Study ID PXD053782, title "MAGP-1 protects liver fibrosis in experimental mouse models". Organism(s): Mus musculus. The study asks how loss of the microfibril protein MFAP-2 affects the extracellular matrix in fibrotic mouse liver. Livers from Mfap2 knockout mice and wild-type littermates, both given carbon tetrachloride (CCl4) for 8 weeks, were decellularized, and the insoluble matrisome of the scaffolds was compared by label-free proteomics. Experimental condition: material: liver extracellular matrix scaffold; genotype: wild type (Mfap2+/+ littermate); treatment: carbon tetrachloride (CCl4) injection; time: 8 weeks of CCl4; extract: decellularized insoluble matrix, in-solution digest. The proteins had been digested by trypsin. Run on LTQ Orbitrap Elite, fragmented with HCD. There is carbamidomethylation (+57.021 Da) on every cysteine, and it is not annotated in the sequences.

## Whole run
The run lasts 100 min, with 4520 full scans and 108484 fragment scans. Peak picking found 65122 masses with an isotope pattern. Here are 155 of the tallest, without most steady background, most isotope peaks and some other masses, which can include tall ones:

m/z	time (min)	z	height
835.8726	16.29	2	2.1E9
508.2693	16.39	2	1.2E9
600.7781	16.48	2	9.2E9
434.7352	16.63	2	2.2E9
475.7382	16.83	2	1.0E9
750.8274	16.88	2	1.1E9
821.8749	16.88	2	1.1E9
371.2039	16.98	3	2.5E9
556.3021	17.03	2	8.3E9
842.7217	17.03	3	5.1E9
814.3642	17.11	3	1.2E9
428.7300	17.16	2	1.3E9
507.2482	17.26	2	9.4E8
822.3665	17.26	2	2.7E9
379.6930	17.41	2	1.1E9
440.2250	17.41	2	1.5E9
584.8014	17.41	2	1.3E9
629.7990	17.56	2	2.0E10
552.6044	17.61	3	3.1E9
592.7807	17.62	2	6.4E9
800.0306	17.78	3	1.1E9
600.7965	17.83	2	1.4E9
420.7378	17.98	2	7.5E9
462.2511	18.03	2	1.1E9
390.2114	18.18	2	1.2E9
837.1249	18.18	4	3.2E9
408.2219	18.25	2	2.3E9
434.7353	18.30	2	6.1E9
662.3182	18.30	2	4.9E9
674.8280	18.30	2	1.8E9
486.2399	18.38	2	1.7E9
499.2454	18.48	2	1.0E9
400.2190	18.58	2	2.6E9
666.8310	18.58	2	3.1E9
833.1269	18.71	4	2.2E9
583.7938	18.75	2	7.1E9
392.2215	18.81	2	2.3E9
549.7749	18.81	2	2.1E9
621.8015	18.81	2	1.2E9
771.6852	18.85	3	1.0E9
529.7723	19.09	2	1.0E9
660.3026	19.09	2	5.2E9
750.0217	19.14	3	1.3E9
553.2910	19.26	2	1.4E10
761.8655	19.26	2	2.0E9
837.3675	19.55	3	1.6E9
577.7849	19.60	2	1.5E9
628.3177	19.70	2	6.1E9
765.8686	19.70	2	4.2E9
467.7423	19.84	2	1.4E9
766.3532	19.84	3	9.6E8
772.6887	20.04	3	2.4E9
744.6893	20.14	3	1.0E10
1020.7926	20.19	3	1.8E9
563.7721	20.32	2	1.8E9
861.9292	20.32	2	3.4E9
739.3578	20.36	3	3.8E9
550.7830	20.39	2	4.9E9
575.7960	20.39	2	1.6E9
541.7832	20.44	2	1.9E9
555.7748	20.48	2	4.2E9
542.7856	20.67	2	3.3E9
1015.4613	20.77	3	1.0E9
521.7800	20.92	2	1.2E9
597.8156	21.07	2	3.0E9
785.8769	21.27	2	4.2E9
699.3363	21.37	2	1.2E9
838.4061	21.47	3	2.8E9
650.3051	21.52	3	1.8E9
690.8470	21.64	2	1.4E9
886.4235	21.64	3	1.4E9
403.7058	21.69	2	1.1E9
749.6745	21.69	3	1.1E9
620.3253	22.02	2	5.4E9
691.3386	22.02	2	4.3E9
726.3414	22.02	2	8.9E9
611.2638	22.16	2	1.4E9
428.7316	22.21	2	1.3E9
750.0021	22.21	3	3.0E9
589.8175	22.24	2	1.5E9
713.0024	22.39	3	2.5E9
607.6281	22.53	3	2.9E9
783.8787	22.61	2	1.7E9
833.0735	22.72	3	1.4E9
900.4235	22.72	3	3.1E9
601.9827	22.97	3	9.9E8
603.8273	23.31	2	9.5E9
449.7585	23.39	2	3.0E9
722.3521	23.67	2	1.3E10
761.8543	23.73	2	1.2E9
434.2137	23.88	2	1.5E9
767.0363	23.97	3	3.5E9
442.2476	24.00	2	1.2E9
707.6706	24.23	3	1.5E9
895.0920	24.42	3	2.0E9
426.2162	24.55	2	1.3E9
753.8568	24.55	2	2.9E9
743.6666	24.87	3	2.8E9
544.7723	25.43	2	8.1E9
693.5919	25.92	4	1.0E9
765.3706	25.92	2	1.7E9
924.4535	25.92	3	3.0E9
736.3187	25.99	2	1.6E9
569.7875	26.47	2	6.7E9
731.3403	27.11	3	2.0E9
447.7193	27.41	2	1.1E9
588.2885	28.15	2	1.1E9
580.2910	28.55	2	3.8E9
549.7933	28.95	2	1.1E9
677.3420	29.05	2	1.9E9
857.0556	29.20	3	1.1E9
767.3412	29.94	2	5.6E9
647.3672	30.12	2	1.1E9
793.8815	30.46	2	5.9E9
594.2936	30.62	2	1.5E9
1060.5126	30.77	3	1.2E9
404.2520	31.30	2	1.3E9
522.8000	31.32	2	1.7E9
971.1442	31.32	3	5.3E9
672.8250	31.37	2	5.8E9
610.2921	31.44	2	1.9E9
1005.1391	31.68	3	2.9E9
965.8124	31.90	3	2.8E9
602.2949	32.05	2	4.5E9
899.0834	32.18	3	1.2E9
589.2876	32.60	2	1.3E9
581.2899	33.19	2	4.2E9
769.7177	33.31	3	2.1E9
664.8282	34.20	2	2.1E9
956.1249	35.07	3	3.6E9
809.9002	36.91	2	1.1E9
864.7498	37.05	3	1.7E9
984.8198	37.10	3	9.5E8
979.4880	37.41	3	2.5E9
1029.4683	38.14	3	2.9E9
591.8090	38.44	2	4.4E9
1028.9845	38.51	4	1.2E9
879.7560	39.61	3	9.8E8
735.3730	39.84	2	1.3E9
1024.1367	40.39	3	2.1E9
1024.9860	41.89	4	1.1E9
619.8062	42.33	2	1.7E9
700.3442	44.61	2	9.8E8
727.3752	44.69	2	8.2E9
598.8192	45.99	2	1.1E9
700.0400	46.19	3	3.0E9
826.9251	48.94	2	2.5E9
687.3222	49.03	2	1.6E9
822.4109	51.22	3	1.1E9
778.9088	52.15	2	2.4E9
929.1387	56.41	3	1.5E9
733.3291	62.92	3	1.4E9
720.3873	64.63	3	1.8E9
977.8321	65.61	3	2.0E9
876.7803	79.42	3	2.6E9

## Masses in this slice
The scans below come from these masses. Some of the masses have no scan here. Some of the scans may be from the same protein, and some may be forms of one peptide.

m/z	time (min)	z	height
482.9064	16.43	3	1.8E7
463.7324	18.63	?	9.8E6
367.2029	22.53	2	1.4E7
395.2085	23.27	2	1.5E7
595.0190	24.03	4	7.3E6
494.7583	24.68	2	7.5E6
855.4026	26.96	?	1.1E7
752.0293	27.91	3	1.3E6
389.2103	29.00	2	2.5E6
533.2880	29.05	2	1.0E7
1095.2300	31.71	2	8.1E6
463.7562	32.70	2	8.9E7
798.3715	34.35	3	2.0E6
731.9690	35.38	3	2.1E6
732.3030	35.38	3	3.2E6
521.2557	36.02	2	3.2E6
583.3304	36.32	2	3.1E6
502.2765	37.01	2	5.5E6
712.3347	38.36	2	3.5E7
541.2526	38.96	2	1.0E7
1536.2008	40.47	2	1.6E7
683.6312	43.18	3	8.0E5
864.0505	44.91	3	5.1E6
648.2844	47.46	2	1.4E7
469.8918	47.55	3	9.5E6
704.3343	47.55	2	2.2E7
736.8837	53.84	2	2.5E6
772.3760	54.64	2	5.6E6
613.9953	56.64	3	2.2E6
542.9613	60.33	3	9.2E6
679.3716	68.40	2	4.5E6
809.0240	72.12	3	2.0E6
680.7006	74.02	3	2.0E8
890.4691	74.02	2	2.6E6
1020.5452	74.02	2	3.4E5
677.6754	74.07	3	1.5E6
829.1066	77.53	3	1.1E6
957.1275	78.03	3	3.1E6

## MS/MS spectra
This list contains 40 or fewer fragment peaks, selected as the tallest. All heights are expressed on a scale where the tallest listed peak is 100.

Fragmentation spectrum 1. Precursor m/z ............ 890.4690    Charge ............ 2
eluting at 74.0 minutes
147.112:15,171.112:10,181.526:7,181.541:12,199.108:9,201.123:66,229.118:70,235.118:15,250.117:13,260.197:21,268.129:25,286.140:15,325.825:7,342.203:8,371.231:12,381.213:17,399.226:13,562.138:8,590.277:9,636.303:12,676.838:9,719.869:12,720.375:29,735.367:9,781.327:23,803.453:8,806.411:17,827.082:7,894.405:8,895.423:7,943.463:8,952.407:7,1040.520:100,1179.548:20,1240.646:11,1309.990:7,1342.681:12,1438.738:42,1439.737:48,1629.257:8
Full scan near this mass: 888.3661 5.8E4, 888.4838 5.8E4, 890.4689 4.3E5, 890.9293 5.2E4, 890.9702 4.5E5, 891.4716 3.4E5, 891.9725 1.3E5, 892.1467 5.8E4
Candidates:
#1 DLLPTSLPHAVTCDIK (99%)
Source protein: Cytochrome P450 2C29 (Cyp2c29, Q64458)
Annotated peaks: 147.112 -> y(1) | 260.197 -> y(2) | 636.303 -> y(5) | 735.367 -> y(6) | 806.411 -> y(7) | 943.463 -> y(8) | 1040.520 -> y(9) | 1240.646 -> y(11) | 1438.738 -> y(13) | 719.869 -> y(13)++ | 229.118 -> b(2) | 342.203 -> b(3) | 201.123 -> a(2) | 171.112 -> internal AV | 199.108 -> internal PT | 235.118 -> internal PH | 268.129 -> internal PTS-H2O | 286.140 -> internal PTS | 399.226 -> internal LPTS | 1439.737 -> y(13) isotope

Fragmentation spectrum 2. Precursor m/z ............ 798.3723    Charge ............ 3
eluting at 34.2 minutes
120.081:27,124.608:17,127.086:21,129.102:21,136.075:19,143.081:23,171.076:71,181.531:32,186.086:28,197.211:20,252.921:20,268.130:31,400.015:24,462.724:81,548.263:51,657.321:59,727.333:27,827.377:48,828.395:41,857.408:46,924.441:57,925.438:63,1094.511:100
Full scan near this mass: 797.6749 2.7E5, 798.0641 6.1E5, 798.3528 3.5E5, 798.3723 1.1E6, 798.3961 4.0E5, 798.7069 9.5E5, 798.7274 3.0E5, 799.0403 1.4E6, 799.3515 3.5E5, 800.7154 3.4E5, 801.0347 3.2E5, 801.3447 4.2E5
Candidates:
#1 GEQGAP[+15.9949]GPSGFQGLP[+15.9949]GPP[+15.9949]GPP[+15.9949]GEGGK (35%)
#2 none of these (65%)
Source protein: Collagen alpha-1(II) chain (Col2a1, P28481), if the peptide is right
Annotated peaks: 657.321 -> y(7) | 924.441 -> y(10) | 462.724 -> y(10)++ | 1094.511 -> y(12) | 129.102 -> y(1)-H2O | 143.081 -> internal P[+15.9949]G-CO | 171.076 -> internal P[+15.9949]G | 186.086 -> internal QG | 268.130 -> internal P[+15.9949]GP | 120.081 -> imm(F) | 925.438 -> y(10) isotope

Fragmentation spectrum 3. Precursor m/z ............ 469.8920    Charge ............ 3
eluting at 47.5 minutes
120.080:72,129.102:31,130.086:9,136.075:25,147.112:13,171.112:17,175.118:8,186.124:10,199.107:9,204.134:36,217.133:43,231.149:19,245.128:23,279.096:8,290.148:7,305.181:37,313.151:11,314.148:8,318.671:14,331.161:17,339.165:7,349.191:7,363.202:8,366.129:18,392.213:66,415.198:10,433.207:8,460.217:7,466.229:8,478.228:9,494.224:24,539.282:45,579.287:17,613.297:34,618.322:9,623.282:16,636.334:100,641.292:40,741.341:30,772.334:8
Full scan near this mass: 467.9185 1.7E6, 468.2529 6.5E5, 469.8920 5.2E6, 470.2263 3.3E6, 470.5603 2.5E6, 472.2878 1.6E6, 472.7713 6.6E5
Candidates:
#1 KSDYFMPFSTGK (99%)
Source protein: Cytochrome P450 2C29 (Cyp2c29, Q64458) (or a close relative)
Annotated peaks: 147.112 -> y(1) | 204.134 -> y(2) | 305.181 -> y(3) | 392.213 -> y(4) | 539.282 -> y(5) | 636.334 -> y(6) | 318.671 -> y(6)++ | 331.161 -> b(3) | 494.224 -> b(4) | 641.292 -> b(5) | 772.334 -> b(6) | 129.102 -> y(1)-H2O | 130.086 -> y(1)-NH3 | 186.124 -> y(2)-H2O | 618.322 -> y(6)-H2O | 199.107 -> b(2)-NH3 | 313.151 -> b(3)-H2O | 623.282 -> b(5)-H2O | 466.229 -> a(4) | 613.297 -> a(5) | 217.133 -> internal PF-CO | 245.128 -> internal PF | 279.096 -> internal DY | 366.129 -> internal SDY | 433.207 -> internal PFST | 120.080 -> imm(F) | 136.075 -> imm(Y)

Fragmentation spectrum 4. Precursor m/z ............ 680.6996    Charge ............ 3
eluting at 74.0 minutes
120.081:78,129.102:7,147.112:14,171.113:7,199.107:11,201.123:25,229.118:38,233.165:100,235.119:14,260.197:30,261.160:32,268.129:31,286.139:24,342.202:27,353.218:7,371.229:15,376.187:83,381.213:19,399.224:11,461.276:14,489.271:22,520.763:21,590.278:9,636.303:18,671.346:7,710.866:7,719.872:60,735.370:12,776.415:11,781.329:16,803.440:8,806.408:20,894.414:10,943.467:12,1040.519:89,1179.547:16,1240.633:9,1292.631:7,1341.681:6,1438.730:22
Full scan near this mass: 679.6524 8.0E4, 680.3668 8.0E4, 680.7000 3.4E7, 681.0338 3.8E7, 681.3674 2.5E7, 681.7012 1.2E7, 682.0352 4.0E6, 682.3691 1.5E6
Relative to scan 1, the neutral mass is about 260.15 Da heavier. The two peak together, so the shorter may have broken off the longer in the ion source. Shared peaks include scan 1's y(5), y(6), y(7), y(8), y(9), y(11), y(13) and y(13)++. Shifted by that mass: that scan's b(2) to 489.271 (b(4) here).
Candidates:
#1 FIDLLPTSLPHAVTCDIK (99%)
Source protein: Cytochrome P450 2C29 (Cyp2c29, Q64458)
Annotated peaks: 147.112 -> y(1) | 260.197 -> y(2) | 268.129 -> y(4)++ | 636.303 -> y(5) | 735.370 -> y(6) | 806.408 -> y(7) | 943.467 -> y(8) | 1040.519 -> y(9) | 520.763 -> y(9)++ | 1240.633 -> y(11) | 1341.681 -> y(12) | 671.346 -> y(12)++ | 1438.730 -> y(13) | 719.872 -> y(13)++ | 776.415 -> y(14)++ | 261.160 -> b(2) | 376.187 -> b(3) | 489.271 -> b(4) | 129.102 -> y(1)-H2O | 710.866 -> y(13)-H2O++ | 233.165 -> a(2) | 461.276 -> a(4) | 171.113 -> internal AV | 199.107 -> internal PT | 201.123 -> internal SL | 229.118 -> internal ID | 235.119 -> internal PH | 286.139 -> internal PTS | 342.202 -> internal IDL | 399.224 -> internal LPTS | 120.081 -> imm(F)

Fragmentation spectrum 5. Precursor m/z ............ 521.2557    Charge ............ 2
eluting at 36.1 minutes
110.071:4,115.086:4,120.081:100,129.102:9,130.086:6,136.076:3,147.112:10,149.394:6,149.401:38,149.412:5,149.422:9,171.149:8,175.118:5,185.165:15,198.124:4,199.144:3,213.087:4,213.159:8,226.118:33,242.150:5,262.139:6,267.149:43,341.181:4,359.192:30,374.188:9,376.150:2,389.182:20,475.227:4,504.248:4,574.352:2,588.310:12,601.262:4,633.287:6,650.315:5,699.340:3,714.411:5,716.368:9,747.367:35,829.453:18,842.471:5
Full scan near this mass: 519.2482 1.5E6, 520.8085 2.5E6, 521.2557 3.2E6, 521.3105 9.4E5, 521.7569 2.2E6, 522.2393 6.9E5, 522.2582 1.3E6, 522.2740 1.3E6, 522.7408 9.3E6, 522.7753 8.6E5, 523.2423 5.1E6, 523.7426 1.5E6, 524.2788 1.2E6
Candidates:
#1 FFPQYPDK (99%)
Source protein: CCR4-NOT transcription complex subunit 1 (Cnot1, Q6ZQ08)
Annotated peaks: 147.112 -> y(1) | 262.139 -> y(2) | 359.192 -> y(3) | 650.315 -> y(5) | 747.367 -> y(6) | 374.188 -> y(6)++ | 129.102 -> y(1)-H2O | 130.086 -> y(1)-NH3 | 341.181 -> y(3)-H2O | 504.248 -> y(4)-H2O | 633.287 -> y(5)-NH3 | 267.149 -> a(2) | 198.124 -> internal PQ-CO | 213.087 -> internal PD | 226.118 -> internal PQ | 376.150 -> internal YPD | 389.182 -> internal PQY | 601.262 -> internal PQYPD | 120.081 -> imm(F) | 136.076 -> imm(Y)
Likely co-fragmented peptide: IVLQIDNAR (2+, m/z 521.31): 175.118 -> y(1) | 213.159 -> b(2) | 475.227 -> y(4) | 588.310 -> y(5) | 716.368 -> y(6) | 829.453 -> y(7)

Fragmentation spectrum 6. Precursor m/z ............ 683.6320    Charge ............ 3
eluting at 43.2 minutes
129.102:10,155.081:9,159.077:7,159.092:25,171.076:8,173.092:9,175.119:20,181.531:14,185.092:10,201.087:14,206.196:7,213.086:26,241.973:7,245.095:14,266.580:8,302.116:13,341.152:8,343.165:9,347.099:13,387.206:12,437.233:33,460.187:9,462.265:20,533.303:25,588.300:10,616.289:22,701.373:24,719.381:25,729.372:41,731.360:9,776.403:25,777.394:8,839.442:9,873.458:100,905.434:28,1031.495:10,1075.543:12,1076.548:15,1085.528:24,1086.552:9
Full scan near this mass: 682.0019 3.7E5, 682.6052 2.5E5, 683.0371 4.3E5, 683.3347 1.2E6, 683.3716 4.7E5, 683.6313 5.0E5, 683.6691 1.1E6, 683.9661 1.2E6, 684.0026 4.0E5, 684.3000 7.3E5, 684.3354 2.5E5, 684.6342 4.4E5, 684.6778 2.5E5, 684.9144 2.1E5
Candidates:
#1 AEVCADCSAPDPGWASISR (99%)
Source protein: a variant or close relative of ARF GTPase-activating protein GIT2 (Git2, Q9JLQ2)
Annotated peaks: 175.119 -> y(1) | 462.265 -> y(4) | 533.303 -> y(5) | 719.381 -> y(6) | 776.403 -> y(7) | 873.458 -> y(8) | 437.233 -> y(8)++ | 1085.528 -> y(10) | 201.087 -> b(2) | 460.187 -> b(4) | 701.373 -> y(6)-H2O | 173.092 -> a(2) | 155.081 -> internal PG | 159.077 -> internal SA | 185.092 -> internal PD-CO | 213.086 -> internal PD | 347.099 -> internal CAD | 159.092 -> imm(W)

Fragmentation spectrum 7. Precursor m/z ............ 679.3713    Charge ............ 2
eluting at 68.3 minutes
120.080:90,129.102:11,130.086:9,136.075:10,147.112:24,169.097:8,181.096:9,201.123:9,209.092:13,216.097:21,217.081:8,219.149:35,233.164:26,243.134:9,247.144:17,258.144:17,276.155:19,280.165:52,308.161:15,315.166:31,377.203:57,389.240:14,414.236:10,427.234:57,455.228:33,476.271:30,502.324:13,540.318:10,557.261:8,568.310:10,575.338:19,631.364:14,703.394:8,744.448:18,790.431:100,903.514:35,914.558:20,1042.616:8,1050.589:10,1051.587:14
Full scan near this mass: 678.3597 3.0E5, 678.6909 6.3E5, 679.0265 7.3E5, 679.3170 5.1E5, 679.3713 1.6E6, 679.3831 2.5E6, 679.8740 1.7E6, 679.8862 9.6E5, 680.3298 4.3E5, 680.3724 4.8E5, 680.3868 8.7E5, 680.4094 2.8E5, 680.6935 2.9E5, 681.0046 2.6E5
Candidates:
#1 [-17.0265]-QPVFISQVVTEK (99%)
Source protein: Protein transport protein Sec31A (Sec31a, Q3UPL0)
Annotated peaks: 147.112 -> y(1) | 276.155 -> y(2) | 377.203 -> y(3) | 476.271 -> y(4) | 575.338 -> y(5) | 703.394 -> y(6) | 790.431 -> y(7) | 903.514 -> y(8) | 1050.589 -> y(9) | 209.092 -> b(2) | 308.161 -> b(3) | 455.228 -> b(4) | 568.310 -> b(5) | 129.102 -> y(1)-H2O | 130.086 -> y(1)-NH3 | 258.144 -> y(2)-H2O | 181.096 -> a(2) | 280.165 -> a(3) | 427.234 -> a(4) | 540.318 -> a(5) | 201.123 -> internal IS | 216.097 -> internal SQ | 219.149 -> internal VF-CO | 247.144 -> internal VF | 315.166 -> internal SQV | 414.236 -> internal SQVV | 120.080 -> imm(F) | 1051.587 -> y(9) isotope
Likely co-fragmented peptide: VSEQGLIEILEK (2+, m/z 679.38): 389.240 -> y(3) | 502.324 -> y(4) | 631.364 -> y(5) | 744.448 -> y(6) | 914.558 -> y(8) | 1042.616 -> y(9)

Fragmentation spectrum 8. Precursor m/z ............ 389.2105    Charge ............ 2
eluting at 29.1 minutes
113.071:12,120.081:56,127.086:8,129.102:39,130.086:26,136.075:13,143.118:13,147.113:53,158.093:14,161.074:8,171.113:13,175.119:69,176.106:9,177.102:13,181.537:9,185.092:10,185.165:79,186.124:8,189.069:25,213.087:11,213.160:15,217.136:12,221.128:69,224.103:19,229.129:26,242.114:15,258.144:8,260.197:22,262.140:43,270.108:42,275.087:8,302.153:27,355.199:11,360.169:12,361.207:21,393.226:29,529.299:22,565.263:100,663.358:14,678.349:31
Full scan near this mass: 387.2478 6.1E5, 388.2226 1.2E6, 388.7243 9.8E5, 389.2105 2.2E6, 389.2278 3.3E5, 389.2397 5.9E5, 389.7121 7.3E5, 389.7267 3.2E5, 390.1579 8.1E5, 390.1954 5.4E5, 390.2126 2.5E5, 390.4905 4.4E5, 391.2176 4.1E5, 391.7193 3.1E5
Candidates:
#1 VLGMMAR (40%)
#2 none of these (60%)
Source protein: CCR4-NOT transcription complex subunit 1 (Cnot1, Q6ZQ08), if the peptide is right
Annotated peaks: 175.119 -> y(1) | 565.263 -> y(5) | 678.349 -> y(6) | 213.160 -> b(2) | 158.093 -> y(1)-NH3 | 229.129 -> y(2)-NH3 | 360.169 -> y(3)-NH3 | 185.165 -> a(2) | 302.153 -> internal LGM

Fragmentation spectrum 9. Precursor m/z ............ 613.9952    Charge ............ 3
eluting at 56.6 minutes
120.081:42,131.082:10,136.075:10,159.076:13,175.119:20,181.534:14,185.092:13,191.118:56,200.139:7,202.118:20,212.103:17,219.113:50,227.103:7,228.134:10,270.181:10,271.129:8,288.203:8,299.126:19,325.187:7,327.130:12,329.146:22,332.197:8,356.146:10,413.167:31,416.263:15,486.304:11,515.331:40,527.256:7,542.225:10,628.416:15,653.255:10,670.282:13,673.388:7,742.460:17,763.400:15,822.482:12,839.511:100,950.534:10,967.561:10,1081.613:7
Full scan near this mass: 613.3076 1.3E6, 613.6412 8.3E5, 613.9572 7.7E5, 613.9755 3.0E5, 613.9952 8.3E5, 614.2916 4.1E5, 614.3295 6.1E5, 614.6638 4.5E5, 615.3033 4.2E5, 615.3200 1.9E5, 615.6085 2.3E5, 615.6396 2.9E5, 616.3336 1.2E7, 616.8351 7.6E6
Candidates:
#1 AFLPDNTNQPNIVQLR (99%)
Source protein: Protein transport protein Sec31A (Sec31a, Q3UPL0)
Annotated peaks: 175.119 -> y(1) | 288.203 -> y(2) | 416.263 -> y(3) | 515.331 -> y(4) | 628.416 -> y(5) | 742.460 -> y(6) | 839.511 -> y(7) | 967.561 -> y(8) | 1081.613 -> y(9) | 219.113 -> b(2) | 332.197 -> b(3) | 822.482 -> y(7)-NH3 | 950.534 -> y(8)-NH3 | 191.118 -> a(2) | 200.139 -> internal NI-CO | 212.103 -> internal PN | 228.134 -> internal NI | 325.187 -> internal PNI | 327.130 -> internal PDN | 542.225 -> internal PDNTN | 670.282 -> internal PDNTNQ | 120.081 -> imm(F)

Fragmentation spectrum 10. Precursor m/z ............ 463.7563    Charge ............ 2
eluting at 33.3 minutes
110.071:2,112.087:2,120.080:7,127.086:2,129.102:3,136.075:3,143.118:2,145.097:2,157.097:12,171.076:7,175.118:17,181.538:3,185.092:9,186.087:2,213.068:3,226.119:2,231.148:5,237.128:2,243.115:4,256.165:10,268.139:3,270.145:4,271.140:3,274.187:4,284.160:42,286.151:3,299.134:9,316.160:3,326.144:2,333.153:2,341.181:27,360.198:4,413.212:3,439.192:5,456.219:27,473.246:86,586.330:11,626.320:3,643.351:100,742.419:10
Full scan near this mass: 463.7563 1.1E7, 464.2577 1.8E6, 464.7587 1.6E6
Candidates: not identified

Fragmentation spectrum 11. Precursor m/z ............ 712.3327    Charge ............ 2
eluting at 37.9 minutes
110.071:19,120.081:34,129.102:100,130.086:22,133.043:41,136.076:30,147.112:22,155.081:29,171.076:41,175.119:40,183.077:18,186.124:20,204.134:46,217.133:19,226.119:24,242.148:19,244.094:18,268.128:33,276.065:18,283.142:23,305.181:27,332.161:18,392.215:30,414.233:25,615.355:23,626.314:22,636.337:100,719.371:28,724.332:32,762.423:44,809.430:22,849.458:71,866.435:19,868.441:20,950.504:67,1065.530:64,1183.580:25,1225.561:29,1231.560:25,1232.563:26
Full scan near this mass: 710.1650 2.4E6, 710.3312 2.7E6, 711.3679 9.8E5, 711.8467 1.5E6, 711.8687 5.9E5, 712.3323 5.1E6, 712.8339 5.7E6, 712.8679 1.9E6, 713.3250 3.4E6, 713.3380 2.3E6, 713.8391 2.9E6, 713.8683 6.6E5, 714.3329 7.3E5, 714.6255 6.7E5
Relative to scan 3, the neutral mass is about 16.00 Da heavier. The peaks in common include scan 3's y(1), y(2), y(3), y(4) and y(6).
Candidates:
#1 KSDYFM[+15.9949]PFSTGK (90%)
Source protein: Cytochrome P450 2C29 (Cyp2c29, Q64458) (or a close relative)
Annotated peaks: 147.112 -> y(1) | 204.134 -> y(2) | 305.181 -> y(3) | 392.215 -> y(4) | 636.337 -> y(6) | 129.102 -> y(1)-H2O | 130.086 -> y(1)-NH3 | 186.124 -> y(2)-H2O | 719.371 -> y(7)-CH4SO | 866.435 -> y(8)-CH4SO | 1231.560 -> y(11)-CH4SO | 724.332 -> b(6)-CH4SO | 332.161 -> internal PFS | 120.081 -> imm(F) | 136.076 -> imm(Y) | 1232.563 -> y(11)-CH4SO isotope

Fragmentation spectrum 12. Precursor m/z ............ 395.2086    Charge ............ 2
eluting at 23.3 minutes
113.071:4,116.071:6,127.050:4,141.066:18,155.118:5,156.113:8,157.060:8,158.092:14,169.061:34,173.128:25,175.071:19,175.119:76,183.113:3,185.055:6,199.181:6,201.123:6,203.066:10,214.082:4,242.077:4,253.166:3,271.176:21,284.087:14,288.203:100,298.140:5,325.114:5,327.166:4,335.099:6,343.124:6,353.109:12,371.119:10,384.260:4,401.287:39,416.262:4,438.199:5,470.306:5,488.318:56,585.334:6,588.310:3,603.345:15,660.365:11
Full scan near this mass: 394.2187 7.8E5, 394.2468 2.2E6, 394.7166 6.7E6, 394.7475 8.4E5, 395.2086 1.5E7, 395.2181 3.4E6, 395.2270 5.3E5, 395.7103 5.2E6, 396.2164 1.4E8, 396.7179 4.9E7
Candidates:
#1 EGDSLLR (99%)
Source protein: Protein transport protein Sec31A (Sec31a, Q3UPL0)
Annotated peaks: 175.119 -> y(1) | 288.203 -> y(2) | 401.287 -> y(3) | 488.318 -> y(4) | 603.345 -> y(5) | 660.365 -> y(6) | 158.092 -> y(1)-NH3 | 271.176 -> y(2)-NH3 | 384.260 -> y(3)-NH3 | 470.306 -> y(4)-H2O | 585.334 -> y(5)-H2O | 169.061 -> b(2)-H2O | 284.087 -> b(3)-H2O | 371.119 -> b(4)-H2O | 173.128 -> internal SL-CO | 175.071 -> internal DS-CO | 183.113 -> internal SL-H2O | 185.055 -> internal DS-H2O | 201.123 -> internal SL | 203.066 -> internal DS

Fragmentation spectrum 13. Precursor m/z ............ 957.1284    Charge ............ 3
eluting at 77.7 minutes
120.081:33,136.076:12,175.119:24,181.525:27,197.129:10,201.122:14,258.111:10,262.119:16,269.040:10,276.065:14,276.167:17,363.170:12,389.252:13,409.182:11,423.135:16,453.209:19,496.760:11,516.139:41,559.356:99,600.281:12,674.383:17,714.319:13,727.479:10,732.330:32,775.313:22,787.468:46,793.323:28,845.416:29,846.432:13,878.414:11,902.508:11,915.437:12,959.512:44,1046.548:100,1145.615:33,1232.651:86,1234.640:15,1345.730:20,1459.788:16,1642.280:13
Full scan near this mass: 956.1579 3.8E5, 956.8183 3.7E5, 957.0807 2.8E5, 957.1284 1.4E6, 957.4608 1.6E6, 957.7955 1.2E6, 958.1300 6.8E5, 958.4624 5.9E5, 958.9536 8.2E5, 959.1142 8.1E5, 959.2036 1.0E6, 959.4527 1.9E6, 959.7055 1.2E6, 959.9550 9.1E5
Candidates:
#1 QECDFLPSAGGTFNISVSGDIDGLITR (99%)
Source protein: Protein transport protein Sec31A (Sec31a, Q3UPL0)
Annotated peaks: 175.119 -> y(1) | 276.167 -> y(2) | 389.252 -> y(3) | 559.356 -> y(5) | 674.383 -> y(6) | 787.468 -> y(7) | 959.512 -> y(9) | 1046.548 -> y(10) | 1145.615 -> y(11) | 1232.651 -> y(12) | 1345.730 -> y(13) | 1459.788 -> y(14) | 258.111 -> b(2) | 793.323 -> b(6) | 516.139 -> b(4)-NH3 | 775.313 -> b(6)-H2O | 201.122 -> internal IS | 262.119 -> internal FN | 276.065 -> internal CD | 423.135 -> internal CDF | 120.081 -> imm(F)

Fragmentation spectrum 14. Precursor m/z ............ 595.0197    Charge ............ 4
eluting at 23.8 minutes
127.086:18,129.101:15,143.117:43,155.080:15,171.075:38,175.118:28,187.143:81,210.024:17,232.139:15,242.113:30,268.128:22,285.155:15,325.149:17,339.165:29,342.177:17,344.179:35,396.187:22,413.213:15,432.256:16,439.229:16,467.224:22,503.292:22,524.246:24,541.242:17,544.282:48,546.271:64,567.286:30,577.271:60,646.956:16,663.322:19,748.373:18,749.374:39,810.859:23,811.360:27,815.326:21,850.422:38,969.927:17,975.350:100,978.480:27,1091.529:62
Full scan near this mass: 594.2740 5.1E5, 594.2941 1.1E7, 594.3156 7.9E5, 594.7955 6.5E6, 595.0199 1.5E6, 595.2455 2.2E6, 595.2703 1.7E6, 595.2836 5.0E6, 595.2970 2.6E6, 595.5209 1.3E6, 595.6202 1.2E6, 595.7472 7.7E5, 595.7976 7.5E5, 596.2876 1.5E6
Candidates:
#1 GLDGPP[+15.9949]GFP[+15.9949]GPHGQDGGDGRP[+15.9949]GER (30%)
#2 none of these (70%)
Source protein: Collagen alpha-4(IV) chain (Col4a4, Q9QZR9), if the peptide is right
Annotated peaks: 175.118 -> y(1) | 344.179 -> y(6)++ | 268.128 -> y(7)+++ | 810.859 -> y(16)++ | 325.149 -> b(4)-H2O | 143.117 -> a(2) | 811.360 -> y(16)++ isotope

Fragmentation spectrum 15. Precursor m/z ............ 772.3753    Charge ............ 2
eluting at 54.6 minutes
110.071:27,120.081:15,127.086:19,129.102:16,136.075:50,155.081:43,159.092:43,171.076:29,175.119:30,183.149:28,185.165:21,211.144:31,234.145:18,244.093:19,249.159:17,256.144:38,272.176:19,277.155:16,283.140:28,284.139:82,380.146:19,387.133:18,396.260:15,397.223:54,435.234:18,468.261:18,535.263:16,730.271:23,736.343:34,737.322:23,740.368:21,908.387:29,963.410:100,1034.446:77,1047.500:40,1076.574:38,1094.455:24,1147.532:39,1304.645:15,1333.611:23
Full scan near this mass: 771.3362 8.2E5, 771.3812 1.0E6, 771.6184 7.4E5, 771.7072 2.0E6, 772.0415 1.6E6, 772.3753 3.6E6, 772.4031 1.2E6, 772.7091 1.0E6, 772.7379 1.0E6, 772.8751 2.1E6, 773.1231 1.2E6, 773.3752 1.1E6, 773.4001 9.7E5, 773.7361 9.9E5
Candidates:
#1 IPWIAPECVEDSK (99%)
Source protein: Tyrosine-protein kinase JAK1 (Jak1, P52332)
Annotated peaks: 234.145 -> y(2) | 963.410 -> y(8) | 1034.446 -> y(9) | 1147.532 -> y(10) | 1333.611 -> y(11) | 211.144 -> b(2) | 397.223 -> b(3) | 129.102 -> y(1)-H2O | 183.149 -> a(2) | 387.133 -> internal PEC | 468.261 -> internal PWIA | 730.271 -> internal PECVED | 159.092 -> imm(W)

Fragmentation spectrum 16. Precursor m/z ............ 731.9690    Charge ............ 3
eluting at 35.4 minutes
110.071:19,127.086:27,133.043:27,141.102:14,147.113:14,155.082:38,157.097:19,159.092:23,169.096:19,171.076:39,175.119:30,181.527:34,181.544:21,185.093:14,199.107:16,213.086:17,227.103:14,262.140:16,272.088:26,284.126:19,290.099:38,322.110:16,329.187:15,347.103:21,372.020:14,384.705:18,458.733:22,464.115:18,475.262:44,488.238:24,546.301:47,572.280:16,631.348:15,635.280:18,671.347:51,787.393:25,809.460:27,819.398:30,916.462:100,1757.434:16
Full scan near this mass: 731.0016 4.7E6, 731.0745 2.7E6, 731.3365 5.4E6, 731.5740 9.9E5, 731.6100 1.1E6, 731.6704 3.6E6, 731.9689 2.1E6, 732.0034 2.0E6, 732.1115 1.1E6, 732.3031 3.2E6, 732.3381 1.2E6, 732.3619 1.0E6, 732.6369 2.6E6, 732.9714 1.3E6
Candidates:
#1 SSDVCADCNGPDPSWASVNR (90%)
Source protein: ARF GTPase-activating protein GIT2 (Git2, Q9JLQ2)
Annotated peaks: 175.119 -> y(1) | 475.262 -> y(4) | 546.301 -> y(5) | 819.398 -> y(7) | 916.462 -> y(8) | 458.733 -> y(8)++ | 290.099 -> b(3) | 272.088 -> b(3)-H2O | 347.103 -> internal CAD | 133.043 -> imm(C(cam)) | 159.092 -> imm(W)

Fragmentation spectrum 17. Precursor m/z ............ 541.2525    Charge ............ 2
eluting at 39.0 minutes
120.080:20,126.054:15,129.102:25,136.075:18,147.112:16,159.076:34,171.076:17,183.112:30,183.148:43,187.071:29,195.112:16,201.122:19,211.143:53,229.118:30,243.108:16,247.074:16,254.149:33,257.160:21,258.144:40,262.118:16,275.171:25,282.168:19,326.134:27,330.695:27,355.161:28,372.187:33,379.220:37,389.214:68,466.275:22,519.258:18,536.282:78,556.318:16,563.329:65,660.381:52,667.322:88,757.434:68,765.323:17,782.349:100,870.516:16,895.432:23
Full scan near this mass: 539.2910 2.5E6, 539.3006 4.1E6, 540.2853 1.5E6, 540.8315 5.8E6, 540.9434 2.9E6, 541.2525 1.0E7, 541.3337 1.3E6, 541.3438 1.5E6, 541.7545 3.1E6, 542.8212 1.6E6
Candidates:
#1 EGEVMDVFR (90%)
Source protein: Zinc finger protein Aiolos (Ikzf3, O08900)
Annotated peaks: 536.282 -> y(4) | 667.322 -> y(5) | 895.432 -> y(7) | 187.071 -> b(2) | 519.258 -> y(4)-NH3 | 159.076 -> a(2) | 120.080 -> imm(F)

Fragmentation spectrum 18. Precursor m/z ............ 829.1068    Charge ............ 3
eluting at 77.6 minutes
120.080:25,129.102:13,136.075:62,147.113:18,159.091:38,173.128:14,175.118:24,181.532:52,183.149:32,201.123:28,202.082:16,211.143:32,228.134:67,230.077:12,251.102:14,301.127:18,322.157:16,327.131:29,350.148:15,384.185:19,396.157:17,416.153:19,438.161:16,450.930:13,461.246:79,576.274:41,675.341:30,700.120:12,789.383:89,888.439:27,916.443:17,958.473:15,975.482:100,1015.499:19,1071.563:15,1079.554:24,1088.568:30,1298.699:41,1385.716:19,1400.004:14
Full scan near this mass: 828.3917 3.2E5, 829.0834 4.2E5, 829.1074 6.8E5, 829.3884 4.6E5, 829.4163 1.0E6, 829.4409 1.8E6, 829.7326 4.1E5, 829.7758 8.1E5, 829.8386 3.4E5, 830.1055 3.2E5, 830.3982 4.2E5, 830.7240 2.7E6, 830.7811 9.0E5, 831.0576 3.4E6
Candidates:
#1 LNVTSTWNLASPLLSVNVDGTQR (99%)
Source protein: Propionyl-CoA carboxylase alpha chain, mitochondrial (Pcca, Q91ZA3)
Annotated peaks: 175.118 -> y(1) | 461.246 -> y(4) | 576.274 -> y(5) | 675.341 -> y(6) | 789.383 -> y(7) | 975.482 -> y(9) | 1088.568 -> y(10) | 1298.699 -> y(12) | 228.134 -> b(2) | 916.443 -> b(8) | 173.128 -> internal VT-CO | 183.149 -> internal PL-CO | 201.123 -> internal VT | 211.143 -> internal PL | 301.127 -> internal WN | 159.091 -> imm(W)

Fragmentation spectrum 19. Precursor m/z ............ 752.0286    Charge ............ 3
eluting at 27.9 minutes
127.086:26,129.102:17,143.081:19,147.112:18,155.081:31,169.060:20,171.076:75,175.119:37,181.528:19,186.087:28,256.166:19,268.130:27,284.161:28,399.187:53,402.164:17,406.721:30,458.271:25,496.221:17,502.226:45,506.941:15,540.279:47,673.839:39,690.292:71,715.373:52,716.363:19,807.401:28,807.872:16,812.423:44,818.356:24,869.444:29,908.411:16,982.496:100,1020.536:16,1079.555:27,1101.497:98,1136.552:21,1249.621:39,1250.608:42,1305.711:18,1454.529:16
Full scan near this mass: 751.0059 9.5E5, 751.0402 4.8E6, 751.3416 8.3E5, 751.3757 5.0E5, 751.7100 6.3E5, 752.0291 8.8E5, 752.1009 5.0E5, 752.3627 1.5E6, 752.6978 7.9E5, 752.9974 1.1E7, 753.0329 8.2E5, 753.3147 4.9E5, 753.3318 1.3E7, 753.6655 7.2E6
Candidates:
#1 GQP[+15.9949]GIDGPP[+15.9949]GPP[+15.9949]GPP[+15.9949]GPP[+15.9949]GSP[+15.9949]GLR (70%)
#2 none of these (30%)
Source protein: Collagen alpha-4(IV) chain (Col4a4, Q9QZR9), if the peptide is right
Annotated peaks: 175.119 -> y(1) | 458.271 -> y(4) | 715.373 -> y(7) | 812.423 -> y(8) | 406.721 -> y(8)++ | 869.444 -> y(9) | 982.496 -> y(10) | 1079.555 -> y(11) | 540.279 -> y(11)++ | 1249.621 -> y(13) | 673.839 -> y(14)++ | 807.401 -> y(17)++ | 186.087 -> b(2) | 908.411 -> b(10) | 169.060 -> b(2)-NH3 | 1101.497 -> b(12)-NH3 | 127.086 -> internal GP-CO | 143.081 -> internal P[+15.9949]G-CO | 155.081 -> internal GP | 171.076 -> internal P[+15.9949]G | 268.130 -> internal GPP[+15.9949] | 284.161 -> internal P[+15.9949]GI | 399.187 -> internal P[+15.9949]GID

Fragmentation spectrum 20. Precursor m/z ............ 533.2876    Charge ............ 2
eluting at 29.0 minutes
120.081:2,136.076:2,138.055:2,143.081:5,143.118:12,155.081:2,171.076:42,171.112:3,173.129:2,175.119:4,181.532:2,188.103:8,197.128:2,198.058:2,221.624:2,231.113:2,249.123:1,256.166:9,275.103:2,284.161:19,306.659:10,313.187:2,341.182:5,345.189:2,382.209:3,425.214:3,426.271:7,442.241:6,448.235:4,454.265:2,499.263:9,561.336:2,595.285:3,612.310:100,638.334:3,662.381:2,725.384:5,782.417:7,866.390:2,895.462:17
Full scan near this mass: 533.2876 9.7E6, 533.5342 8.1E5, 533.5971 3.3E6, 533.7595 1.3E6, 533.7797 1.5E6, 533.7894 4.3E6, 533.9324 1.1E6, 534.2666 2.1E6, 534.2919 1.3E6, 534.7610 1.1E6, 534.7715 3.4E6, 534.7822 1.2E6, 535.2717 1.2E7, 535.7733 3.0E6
Candidates:
#1 GLP[+15.9949]GLP[+15.9949]GPP[+15.9949]GR (75%)
#2 none of these (25%)
Source protein: Collagen alpha-4(IV) chain (Col4a4, Q9QZR9), if the peptide is right
Annotated peaks: 175.119 -> y(1) | 345.189 -> y(3) | 442.241 -> y(4) | 499.263 -> y(5) | 612.310 -> y(6) | 306.659 -> y(6)++ | 782.417 -> y(8) | 895.462 -> y(9) | 448.235 -> y(9)++ | 171.112 -> b(2) | 284.161 -> b(3) | 341.182 -> b(4) | 454.265 -> b(5) | 425.214 -> y(4)-NH3 | 595.285 -> y(6)-NH3 | 143.118 -> a(2) | 256.166 -> a(3) | 313.187 -> a(4) | 426.271 -> a(5) | 143.081 -> internal P[+15.9949]G-CO | 155.081 -> internal GP | 171.076 -> internal P[+15.9949]G

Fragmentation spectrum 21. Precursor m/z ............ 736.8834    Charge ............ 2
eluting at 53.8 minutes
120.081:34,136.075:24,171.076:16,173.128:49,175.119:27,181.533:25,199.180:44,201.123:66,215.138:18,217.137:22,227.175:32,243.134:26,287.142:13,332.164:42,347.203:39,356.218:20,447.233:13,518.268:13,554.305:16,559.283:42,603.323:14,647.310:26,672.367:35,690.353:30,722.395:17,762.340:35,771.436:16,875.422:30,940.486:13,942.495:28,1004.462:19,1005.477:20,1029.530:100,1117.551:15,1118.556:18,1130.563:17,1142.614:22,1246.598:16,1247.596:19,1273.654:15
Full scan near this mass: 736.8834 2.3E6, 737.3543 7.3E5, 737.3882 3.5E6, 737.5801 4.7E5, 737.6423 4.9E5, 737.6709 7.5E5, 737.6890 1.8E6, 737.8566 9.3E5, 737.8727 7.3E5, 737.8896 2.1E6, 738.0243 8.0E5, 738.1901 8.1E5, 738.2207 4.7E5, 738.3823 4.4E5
Candidates:
#1 LLELELDEAGSAGR (99%)
Source protein: Docking protein 3 (Dok3, Q9QZK7)
Annotated peaks: 175.119 -> y(1) | 447.233 -> y(5) | 518.268 -> y(6) | 647.310 -> y(7) | 762.340 -> y(8) | 875.422 -> y(9) | 1004.462 -> y(10) | 1117.551 -> y(11) | 559.283 -> y(11)++ | 1246.598 -> y(12) | 227.175 -> b(2) | 356.218 -> b(3) | 199.180 -> a(2) | 1118.556 -> y(11) isotope | 1247.596 -> y(12) isotope
Likely co-fragmented peptide: SIMISGNVLPDATR (2+, m/z 737.39): 201.123 -> b(2) | 332.164 -> b(3) | 347.203 -> y(3) | 672.367 -> y(6) | 771.436 -> y(7) | 942.495 -> y(9) | 1029.530 -> y(10) | 1142.614 -> y(11) | 1273.654 -> y(12)

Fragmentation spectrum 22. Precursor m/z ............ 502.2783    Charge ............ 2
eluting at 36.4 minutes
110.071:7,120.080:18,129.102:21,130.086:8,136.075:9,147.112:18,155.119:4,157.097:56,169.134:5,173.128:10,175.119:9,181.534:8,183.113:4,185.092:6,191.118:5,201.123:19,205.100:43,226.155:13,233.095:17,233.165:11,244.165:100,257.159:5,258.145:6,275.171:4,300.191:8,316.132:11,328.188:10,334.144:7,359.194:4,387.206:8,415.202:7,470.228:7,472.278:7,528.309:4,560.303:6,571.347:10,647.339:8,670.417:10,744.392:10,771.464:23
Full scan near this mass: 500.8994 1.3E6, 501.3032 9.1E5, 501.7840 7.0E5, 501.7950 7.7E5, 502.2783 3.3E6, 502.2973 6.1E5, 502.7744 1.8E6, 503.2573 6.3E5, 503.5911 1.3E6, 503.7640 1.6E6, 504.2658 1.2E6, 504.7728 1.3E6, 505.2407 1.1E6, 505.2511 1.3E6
Candidates:
#1 TMTVVLDPK (99%)
Source protein: FH1/FH2 domain-containing protein 1 (Fhod1, Q6P9Q4)
Annotated peaks: 147.112 -> y(1) | 244.165 -> y(2) | 359.194 -> y(3) | 472.278 -> y(4) | 571.347 -> y(5) | 670.417 -> y(6) | 771.464 -> y(7) | 233.095 -> b(2) | 334.144 -> b(3) | 129.102 -> y(1)-H2O | 130.086 -> y(1)-NH3 | 226.155 -> y(2)-H2O | 316.132 -> b(3)-H2O | 415.202 -> b(4)-H2O | 205.100 -> a(2) | 173.128 -> internal TV-CO | 183.113 -> internal TV-H2O | 201.123 -> internal TV | 300.191 -> internal TVV | 328.188 -> internal VLD

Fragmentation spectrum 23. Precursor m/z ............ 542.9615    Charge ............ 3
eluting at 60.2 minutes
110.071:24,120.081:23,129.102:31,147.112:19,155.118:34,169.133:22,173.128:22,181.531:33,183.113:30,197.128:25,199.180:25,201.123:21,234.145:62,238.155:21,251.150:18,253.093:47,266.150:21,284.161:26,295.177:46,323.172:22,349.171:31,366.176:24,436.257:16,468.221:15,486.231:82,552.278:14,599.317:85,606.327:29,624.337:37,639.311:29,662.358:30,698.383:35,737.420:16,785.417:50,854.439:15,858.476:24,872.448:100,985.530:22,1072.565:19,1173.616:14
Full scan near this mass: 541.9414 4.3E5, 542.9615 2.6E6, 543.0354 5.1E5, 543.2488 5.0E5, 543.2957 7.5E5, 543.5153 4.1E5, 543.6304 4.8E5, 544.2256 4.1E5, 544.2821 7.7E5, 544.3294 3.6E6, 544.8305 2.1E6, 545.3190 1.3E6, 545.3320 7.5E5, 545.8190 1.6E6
Candidates:
#1 GT[-18.0106]TVITSLSSVLHDSK (50%)
#2 GTT[-18.0106]VITSLSSVLHDSK (35%)
Source protein: Cytochrome P450 2C29 (Cyp2c29, Q64458)
Annotated peaks (top candidate): 147.112 -> y(1) | 234.145 -> y(2) | 349.171 -> y(3) | 486.231 -> y(4) | 599.317 -> y(5) | 698.383 -> y(6) | 785.417 -> y(7) | 872.448 -> y(8) | 985.530 -> y(9) | 1072.565 -> y(10) | 1173.616 -> y(11) | 129.102 -> y(1)-H2O | 468.221 -> y(4)-H2O | 854.439 -> y(8)-H2O | 323.172 -> b(4)-H2O | 436.257 -> b(5)-H2O | 624.337 -> b(7)-H2O | 737.420 -> b(8)-H2O | 173.128 -> internal TV-CO | 183.113 -> internal TV-H2O | 201.123 -> internal TV | 251.150 -> internal LH | 253.093 -> internal HD | 266.150 -> internal T[-18.0106]TV-H2O | 284.161 -> internal T[-18.0106]TV | 366.176 -> internal LHD | 110.071 -> imm(H)

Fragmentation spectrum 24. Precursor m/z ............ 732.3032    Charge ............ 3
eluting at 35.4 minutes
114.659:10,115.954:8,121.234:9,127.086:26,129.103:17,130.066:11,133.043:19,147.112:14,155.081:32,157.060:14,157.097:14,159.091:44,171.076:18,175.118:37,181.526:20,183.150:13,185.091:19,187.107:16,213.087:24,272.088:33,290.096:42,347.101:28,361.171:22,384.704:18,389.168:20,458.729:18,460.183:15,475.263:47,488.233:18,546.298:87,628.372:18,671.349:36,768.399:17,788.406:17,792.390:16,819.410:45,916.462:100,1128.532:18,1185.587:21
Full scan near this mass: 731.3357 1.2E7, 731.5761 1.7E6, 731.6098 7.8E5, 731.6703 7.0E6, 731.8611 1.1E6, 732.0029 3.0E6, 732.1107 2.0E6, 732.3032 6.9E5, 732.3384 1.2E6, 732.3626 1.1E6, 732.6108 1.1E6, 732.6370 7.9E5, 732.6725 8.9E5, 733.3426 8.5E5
Candidates:
#1 SSDVCADCNGPDPSWASVNR via the M+1 peak (90%)
Source protein: ARF GTPase-activating protein GIT2 (Git2, Q9JLQ2)
Annotated peaks: 175.118 -> y(1) | 475.263 -> y(4) | 546.298 -> y(5) | 819.410 -> y(7) | 916.462 -> y(8) | 458.729 -> y(8)++ | 1128.532 -> y(10) | 1185.587 -> y(11) | 290.096 -> b(3) | 389.168 -> b(4) | 157.060 -> b(2)-H2O | 272.088 -> b(3)-H2O | 361.171 -> a(4) | 127.086 -> internal GP-CO | 155.081 -> internal GP | 157.097 -> internal PS-CO | 185.091 -> internal PS | 187.107 -> internal SV | 213.087 -> internal PD | 347.101 -> internal CAD | 133.043 -> imm(C(cam)) | 159.091 -> imm(W)

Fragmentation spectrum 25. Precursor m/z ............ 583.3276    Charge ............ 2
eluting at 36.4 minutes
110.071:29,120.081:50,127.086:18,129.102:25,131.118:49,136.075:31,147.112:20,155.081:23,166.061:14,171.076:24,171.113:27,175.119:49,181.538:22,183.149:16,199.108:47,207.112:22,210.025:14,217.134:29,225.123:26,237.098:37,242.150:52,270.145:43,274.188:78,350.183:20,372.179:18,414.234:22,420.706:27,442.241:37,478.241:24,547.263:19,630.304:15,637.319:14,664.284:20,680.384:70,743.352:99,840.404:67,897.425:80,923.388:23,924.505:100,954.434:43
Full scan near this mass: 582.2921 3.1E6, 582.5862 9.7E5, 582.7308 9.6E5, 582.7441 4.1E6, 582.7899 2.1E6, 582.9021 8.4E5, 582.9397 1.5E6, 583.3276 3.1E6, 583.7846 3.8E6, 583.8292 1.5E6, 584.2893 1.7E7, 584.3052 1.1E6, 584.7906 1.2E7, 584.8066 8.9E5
Candidates:
#1 LQPFPTHIGR (90%)
Source protein: ARF GTPase-activating protein GIT2 (Git2, Q9JLQ2)
Annotated peaks: 175.119 -> y(1) | 680.384 -> y(6) | 414.234 -> y(7)++ | 924.505 -> y(8) | 242.150 -> b(2) | 225.123 -> b(2)-NH3 | 110.071 -> imm(H) | 120.081 -> imm(F)

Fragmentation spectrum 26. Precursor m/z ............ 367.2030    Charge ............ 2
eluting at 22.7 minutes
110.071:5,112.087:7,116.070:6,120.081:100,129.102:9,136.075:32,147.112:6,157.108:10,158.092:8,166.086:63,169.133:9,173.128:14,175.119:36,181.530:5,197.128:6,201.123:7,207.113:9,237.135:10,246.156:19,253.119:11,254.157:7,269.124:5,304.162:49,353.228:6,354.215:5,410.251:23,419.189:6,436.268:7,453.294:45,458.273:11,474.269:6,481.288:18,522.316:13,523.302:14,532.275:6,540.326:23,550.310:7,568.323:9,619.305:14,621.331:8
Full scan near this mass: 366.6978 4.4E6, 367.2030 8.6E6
Candidates:
#1 RPVGASF (95%)
Source protein: Protein transport protein Sec31A (Sec31a, Q3UPL0)
Annotated peaks: 166.086 -> y(1) | 253.119 -> y(2) | 254.157 -> b(2) | 353.228 -> b(3) | 410.251 -> b(4) | 481.288 -> b(5) | 568.323 -> b(6) | 237.135 -> b(2)-NH3 | 550.310 -> b(6)-H2O | 453.294 -> a(5) | 540.326 -> a(6) | 112.087 -> imm(R-NH3) | 120.081 -> imm(F)

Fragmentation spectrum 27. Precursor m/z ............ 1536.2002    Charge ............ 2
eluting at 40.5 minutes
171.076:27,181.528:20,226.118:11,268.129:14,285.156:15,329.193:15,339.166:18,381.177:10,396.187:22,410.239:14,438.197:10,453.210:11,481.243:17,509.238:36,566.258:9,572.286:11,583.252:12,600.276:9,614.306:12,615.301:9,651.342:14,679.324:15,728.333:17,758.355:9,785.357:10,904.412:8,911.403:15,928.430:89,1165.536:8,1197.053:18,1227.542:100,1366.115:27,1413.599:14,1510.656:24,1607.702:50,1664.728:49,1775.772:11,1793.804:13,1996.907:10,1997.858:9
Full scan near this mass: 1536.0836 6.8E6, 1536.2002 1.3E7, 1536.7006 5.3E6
Candidates:
#1 GP[+15.9949]P[+15.9949]GPAGAP[+15.9949]GPQGFQGNP[+15.9949]GEPGEPGVSGPMGPR (25%)
#2 GPP[+15.9949]GP[+15.9949]AGAP[+15.9949]GPQGFQGNP[+15.9949]GEPGEPGVSGPMGPR (5%)
#3 none of these (70%)
Source protein: Collagen alpha-1(II) chain (Col2a1, P28481), if the peptide is right
Annotated peaks (top candidate): 329.193 -> y(3) | 614.306 -> y(6) | 1366.115 -> y(29)++ | 171.076 -> b(2) | 438.197 -> b(5) | 509.238 -> b(6) | 566.258 -> b(7) | 904.412 -> b(11) | 481.243 -> a(6)

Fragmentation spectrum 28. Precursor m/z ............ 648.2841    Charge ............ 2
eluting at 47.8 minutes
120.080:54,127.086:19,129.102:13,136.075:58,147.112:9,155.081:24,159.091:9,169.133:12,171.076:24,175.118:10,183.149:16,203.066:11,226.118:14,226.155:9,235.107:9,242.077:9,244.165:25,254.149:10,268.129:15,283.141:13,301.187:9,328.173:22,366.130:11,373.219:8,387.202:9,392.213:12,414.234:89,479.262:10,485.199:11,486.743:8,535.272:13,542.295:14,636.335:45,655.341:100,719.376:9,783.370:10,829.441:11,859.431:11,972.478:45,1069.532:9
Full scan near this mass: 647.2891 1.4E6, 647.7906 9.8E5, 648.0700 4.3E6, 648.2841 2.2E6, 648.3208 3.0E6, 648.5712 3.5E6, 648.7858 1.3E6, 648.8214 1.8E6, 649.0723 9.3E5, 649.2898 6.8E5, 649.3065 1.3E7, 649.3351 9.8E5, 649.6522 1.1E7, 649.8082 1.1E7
Compared with scan 11, the neutral mass is about 128.10 Da lighter. The peaks in common include scan 11's y(1), y(4) and y(6).
Candidates:
#1 SDYFM[+15.9949]PFSTGK (99%)
Source protein: Cytochrome P450 2C29 (Cyp2c29, Q64458) (or a close relative)
Annotated peaks: 147.112 -> y(1) | 392.213 -> y(4) | 636.335 -> y(6) | 783.370 -> y(7) | 203.066 -> b(2) | 366.130 -> b(3) | 129.102 -> y(1)-H2O | 719.376 -> y(7)-CH4SO | 120.080 -> imm(F) | 136.075 -> imm(Y)

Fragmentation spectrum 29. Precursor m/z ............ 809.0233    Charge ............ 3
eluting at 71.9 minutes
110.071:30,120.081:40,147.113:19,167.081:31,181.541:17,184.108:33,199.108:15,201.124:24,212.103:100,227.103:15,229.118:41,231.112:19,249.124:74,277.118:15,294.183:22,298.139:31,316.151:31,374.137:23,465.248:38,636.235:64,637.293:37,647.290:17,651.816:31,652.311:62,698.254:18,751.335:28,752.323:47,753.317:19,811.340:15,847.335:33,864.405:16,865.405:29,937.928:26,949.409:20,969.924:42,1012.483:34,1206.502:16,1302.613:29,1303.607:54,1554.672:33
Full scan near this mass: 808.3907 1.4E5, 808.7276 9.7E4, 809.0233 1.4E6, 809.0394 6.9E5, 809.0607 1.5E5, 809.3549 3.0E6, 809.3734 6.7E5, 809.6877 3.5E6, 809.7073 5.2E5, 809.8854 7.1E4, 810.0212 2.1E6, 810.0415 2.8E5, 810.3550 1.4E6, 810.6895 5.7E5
Candidates:
#1 EFPNPEM[+15.9949]FDPGHFLNGN[+0.9840]GNFK (40%)
#2 EFP[+15.9949]NPEMFDPGHFLNGN[+0.9840]GNFK (25%)
#3 EFPNP[+15.9949]EMFDPGHFLNGN[+0.9840]GNFK (25%)
Source protein: Cytochrome P450 2C29 (Cyp2c29, Q64458)
Annotated peaks (top candidate): 147.113 -> y(1) | 294.183 -> y(2) | 465.248 -> y(4) | 637.293 -> y(6) | 751.335 -> y(7) | 864.405 -> y(8) | 1302.613 -> y(12) | 651.816 -> y(12)++ | 277.118 -> b(2) | 249.124 -> a(2) | 374.137 -> internal PEM[+15.9949] | 636.235 -> internal PEM[+15.9949]FD | 110.071 -> imm(H) | 120.081 -> imm(F)

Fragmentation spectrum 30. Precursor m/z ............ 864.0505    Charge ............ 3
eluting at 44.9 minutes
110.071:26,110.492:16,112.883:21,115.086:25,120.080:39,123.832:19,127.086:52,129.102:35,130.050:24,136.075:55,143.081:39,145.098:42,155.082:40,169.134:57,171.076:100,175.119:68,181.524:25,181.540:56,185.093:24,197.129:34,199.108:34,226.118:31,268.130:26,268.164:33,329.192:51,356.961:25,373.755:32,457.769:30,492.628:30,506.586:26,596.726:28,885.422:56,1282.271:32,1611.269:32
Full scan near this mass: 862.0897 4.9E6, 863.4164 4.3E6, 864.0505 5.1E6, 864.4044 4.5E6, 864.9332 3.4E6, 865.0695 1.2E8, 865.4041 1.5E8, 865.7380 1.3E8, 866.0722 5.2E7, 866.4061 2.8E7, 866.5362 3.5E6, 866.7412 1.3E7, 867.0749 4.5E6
Candidates: no peptide assigned

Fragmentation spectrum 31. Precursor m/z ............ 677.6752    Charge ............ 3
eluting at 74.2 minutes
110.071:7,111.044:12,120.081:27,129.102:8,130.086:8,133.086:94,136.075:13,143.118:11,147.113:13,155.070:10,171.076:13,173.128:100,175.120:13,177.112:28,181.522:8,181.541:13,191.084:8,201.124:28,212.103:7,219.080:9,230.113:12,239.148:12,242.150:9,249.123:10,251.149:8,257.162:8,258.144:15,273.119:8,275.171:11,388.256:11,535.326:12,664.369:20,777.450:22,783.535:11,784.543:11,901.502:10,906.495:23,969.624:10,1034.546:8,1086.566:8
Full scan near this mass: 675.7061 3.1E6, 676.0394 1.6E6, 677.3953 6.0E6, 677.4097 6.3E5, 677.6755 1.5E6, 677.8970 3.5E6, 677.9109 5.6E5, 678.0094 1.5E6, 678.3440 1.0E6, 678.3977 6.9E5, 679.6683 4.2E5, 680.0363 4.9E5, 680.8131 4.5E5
Candidates:
#1 SISMTTFTQQEIEFLQK (99%)
Source protein: Arf-GAP domain and FG repeat-containing protein 1 (Agfg1, Q8K2K6)
Annotated peaks: 147.113 -> y(1) | 275.171 -> y(2) | 388.256 -> y(3) | 535.326 -> y(4) | 664.369 -> y(5) | 777.450 -> y(6) | 906.495 -> y(7) | 1034.546 -> y(8) | 201.124 -> b(2) | 129.102 -> y(1)-H2O | 130.086 -> y(1)-NH3 | 257.162 -> y(2)-H2O | 258.144 -> y(2)-NH3 | 173.128 -> a(2) | 191.084 -> internal SM-CO | 212.103 -> internal TQ-H2O | 219.080 -> internal SM | 230.113 -> internal TQ | 242.150 -> internal LQ | 249.123 -> internal TF | 120.081 -> imm(F)

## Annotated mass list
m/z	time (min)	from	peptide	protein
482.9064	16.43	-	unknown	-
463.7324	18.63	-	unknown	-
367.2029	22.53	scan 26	RPVGASF	Sec31a
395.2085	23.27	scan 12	EGDSLLR	Sec31a
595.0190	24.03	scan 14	GLDGPP[+15.9949]GFP[+15.9949]GPHGQDGGDGRP[+15.9949]GER (only a guess)	Col4a4, if the peptide is right
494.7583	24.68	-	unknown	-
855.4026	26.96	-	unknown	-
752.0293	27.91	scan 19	GQP[+15.9949]GIDGPP[+15.9949]GPP[+15.9949]GPP[+15.9949]GPP[+15.9949]GSP[+15.9949]GLR (uncertain)	Col4a4, if the peptide is right
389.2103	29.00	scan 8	VLGMMAR (only a guess)	Cnot1, if the peptide is right
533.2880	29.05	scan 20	GLP[+15.9949]GLP[+15.9949]GPP[+15.9949]GR (uncertain)	Col4a4, if the peptide is right
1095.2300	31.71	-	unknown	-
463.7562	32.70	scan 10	unknown	-
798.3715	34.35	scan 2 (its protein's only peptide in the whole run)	GEQGAP[+15.9949]GPSGFQGLP[+15.9949]GPP[+15.9949]GPP[+15.9949]GEGGK (only a guess)	Col2a1, if the peptide is right (rests on one peptide)
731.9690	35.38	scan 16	SSDVCADCNGPDPSWASVNR	Git2
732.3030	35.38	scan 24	SSDVCADCNGPDPSWASVNR via the M+1 peak	Git2
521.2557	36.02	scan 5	FFPQYPDK	Cnot1
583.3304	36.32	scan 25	LQPFPTHIGR	Git2
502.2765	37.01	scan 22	TMTVVLDPK	Fhod1
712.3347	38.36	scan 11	KSDYFM[+15.9949]PFSTGK	Cyp2c29 (or a close relative)
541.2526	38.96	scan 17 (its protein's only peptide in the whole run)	EGEVMDVFR	Ikzf3 (rests on one peptide)
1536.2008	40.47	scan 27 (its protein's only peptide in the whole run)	GP[+15.9949]P[+15.9949]GPAGAP[+15.9949]GPQGFQGNP[+15.9949]GEPGEPGVSGPMGPR (only a guess)	Col2a1, if the peptide is right (rests on one peptide)
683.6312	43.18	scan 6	AEVCADCSAPDPGWASISR	a variant or close relative of Git2
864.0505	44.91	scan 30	unknown	-
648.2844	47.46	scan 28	SDYFM[+15.9949]PFSTGK	Cyp2c29 (or a close relative)
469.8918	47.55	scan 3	KSDYFMPFSTGK	Cyp2c29 (or a close relative)
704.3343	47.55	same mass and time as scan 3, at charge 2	KSDYFMPFSTGK	Cyp2c29 (or a close relative)
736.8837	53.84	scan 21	LLELELDEAGSAGR	Dok3
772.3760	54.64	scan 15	IPWIAPECVEDSK	Jak1
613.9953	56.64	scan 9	AFLPDNTNQPNIVQLR	Sec31a
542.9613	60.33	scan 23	GT[-18.0106]TVITSLSSVLHDSK (site uncertain)	Cyp2c29
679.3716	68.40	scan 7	[-17.0265]-QPVFISQVVTEK	Sec31a
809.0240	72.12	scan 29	EFPNPEM[+15.9949]FDPGHFLNGN[+0.9840]GNFK (site uncertain)	Cyp2c29
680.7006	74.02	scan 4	FIDLLPTSLPHAVTCDIK	Cyp2c29
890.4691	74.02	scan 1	DLLPTSLPHAVTCDIK	Cyp2c29
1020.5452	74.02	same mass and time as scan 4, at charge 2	FIDLLPTSLPHAVTCDIK	Cyp2c29
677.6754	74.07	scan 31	SISMTTFTQQEIEFLQK	Agfg1
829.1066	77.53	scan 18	LNVTSTWNLASPLLSVNVDGTQR	Pcca
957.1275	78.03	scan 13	QECDFLPSAGGTFNISVSGDIDGLITR	Sec31a

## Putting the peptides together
- Scans 1, 3, 4, 11, 23, 28 and 29: 6 peptides of Cytochrome P450 2C29 (Cyp2c29, Q64458). These scans cover residues 358-375 and 384-432 of its 490 residues. 2 of the peptides could also come from a close relative.
- Scans 6, 16, 24 and 25: 3 peptides of ARF GTPase-activating protein GIT2 (Git2, Q9JLQ2) or of its close relatives.
- Scans 7, 9, 12, 13 and 26: 5 peptides of Protein transport protein Sec31A (Sec31a, Q3UPL0). These scans cover residues 392-398, 424-435, 548-574, 678-684 and 767-782 of its 1230 residues.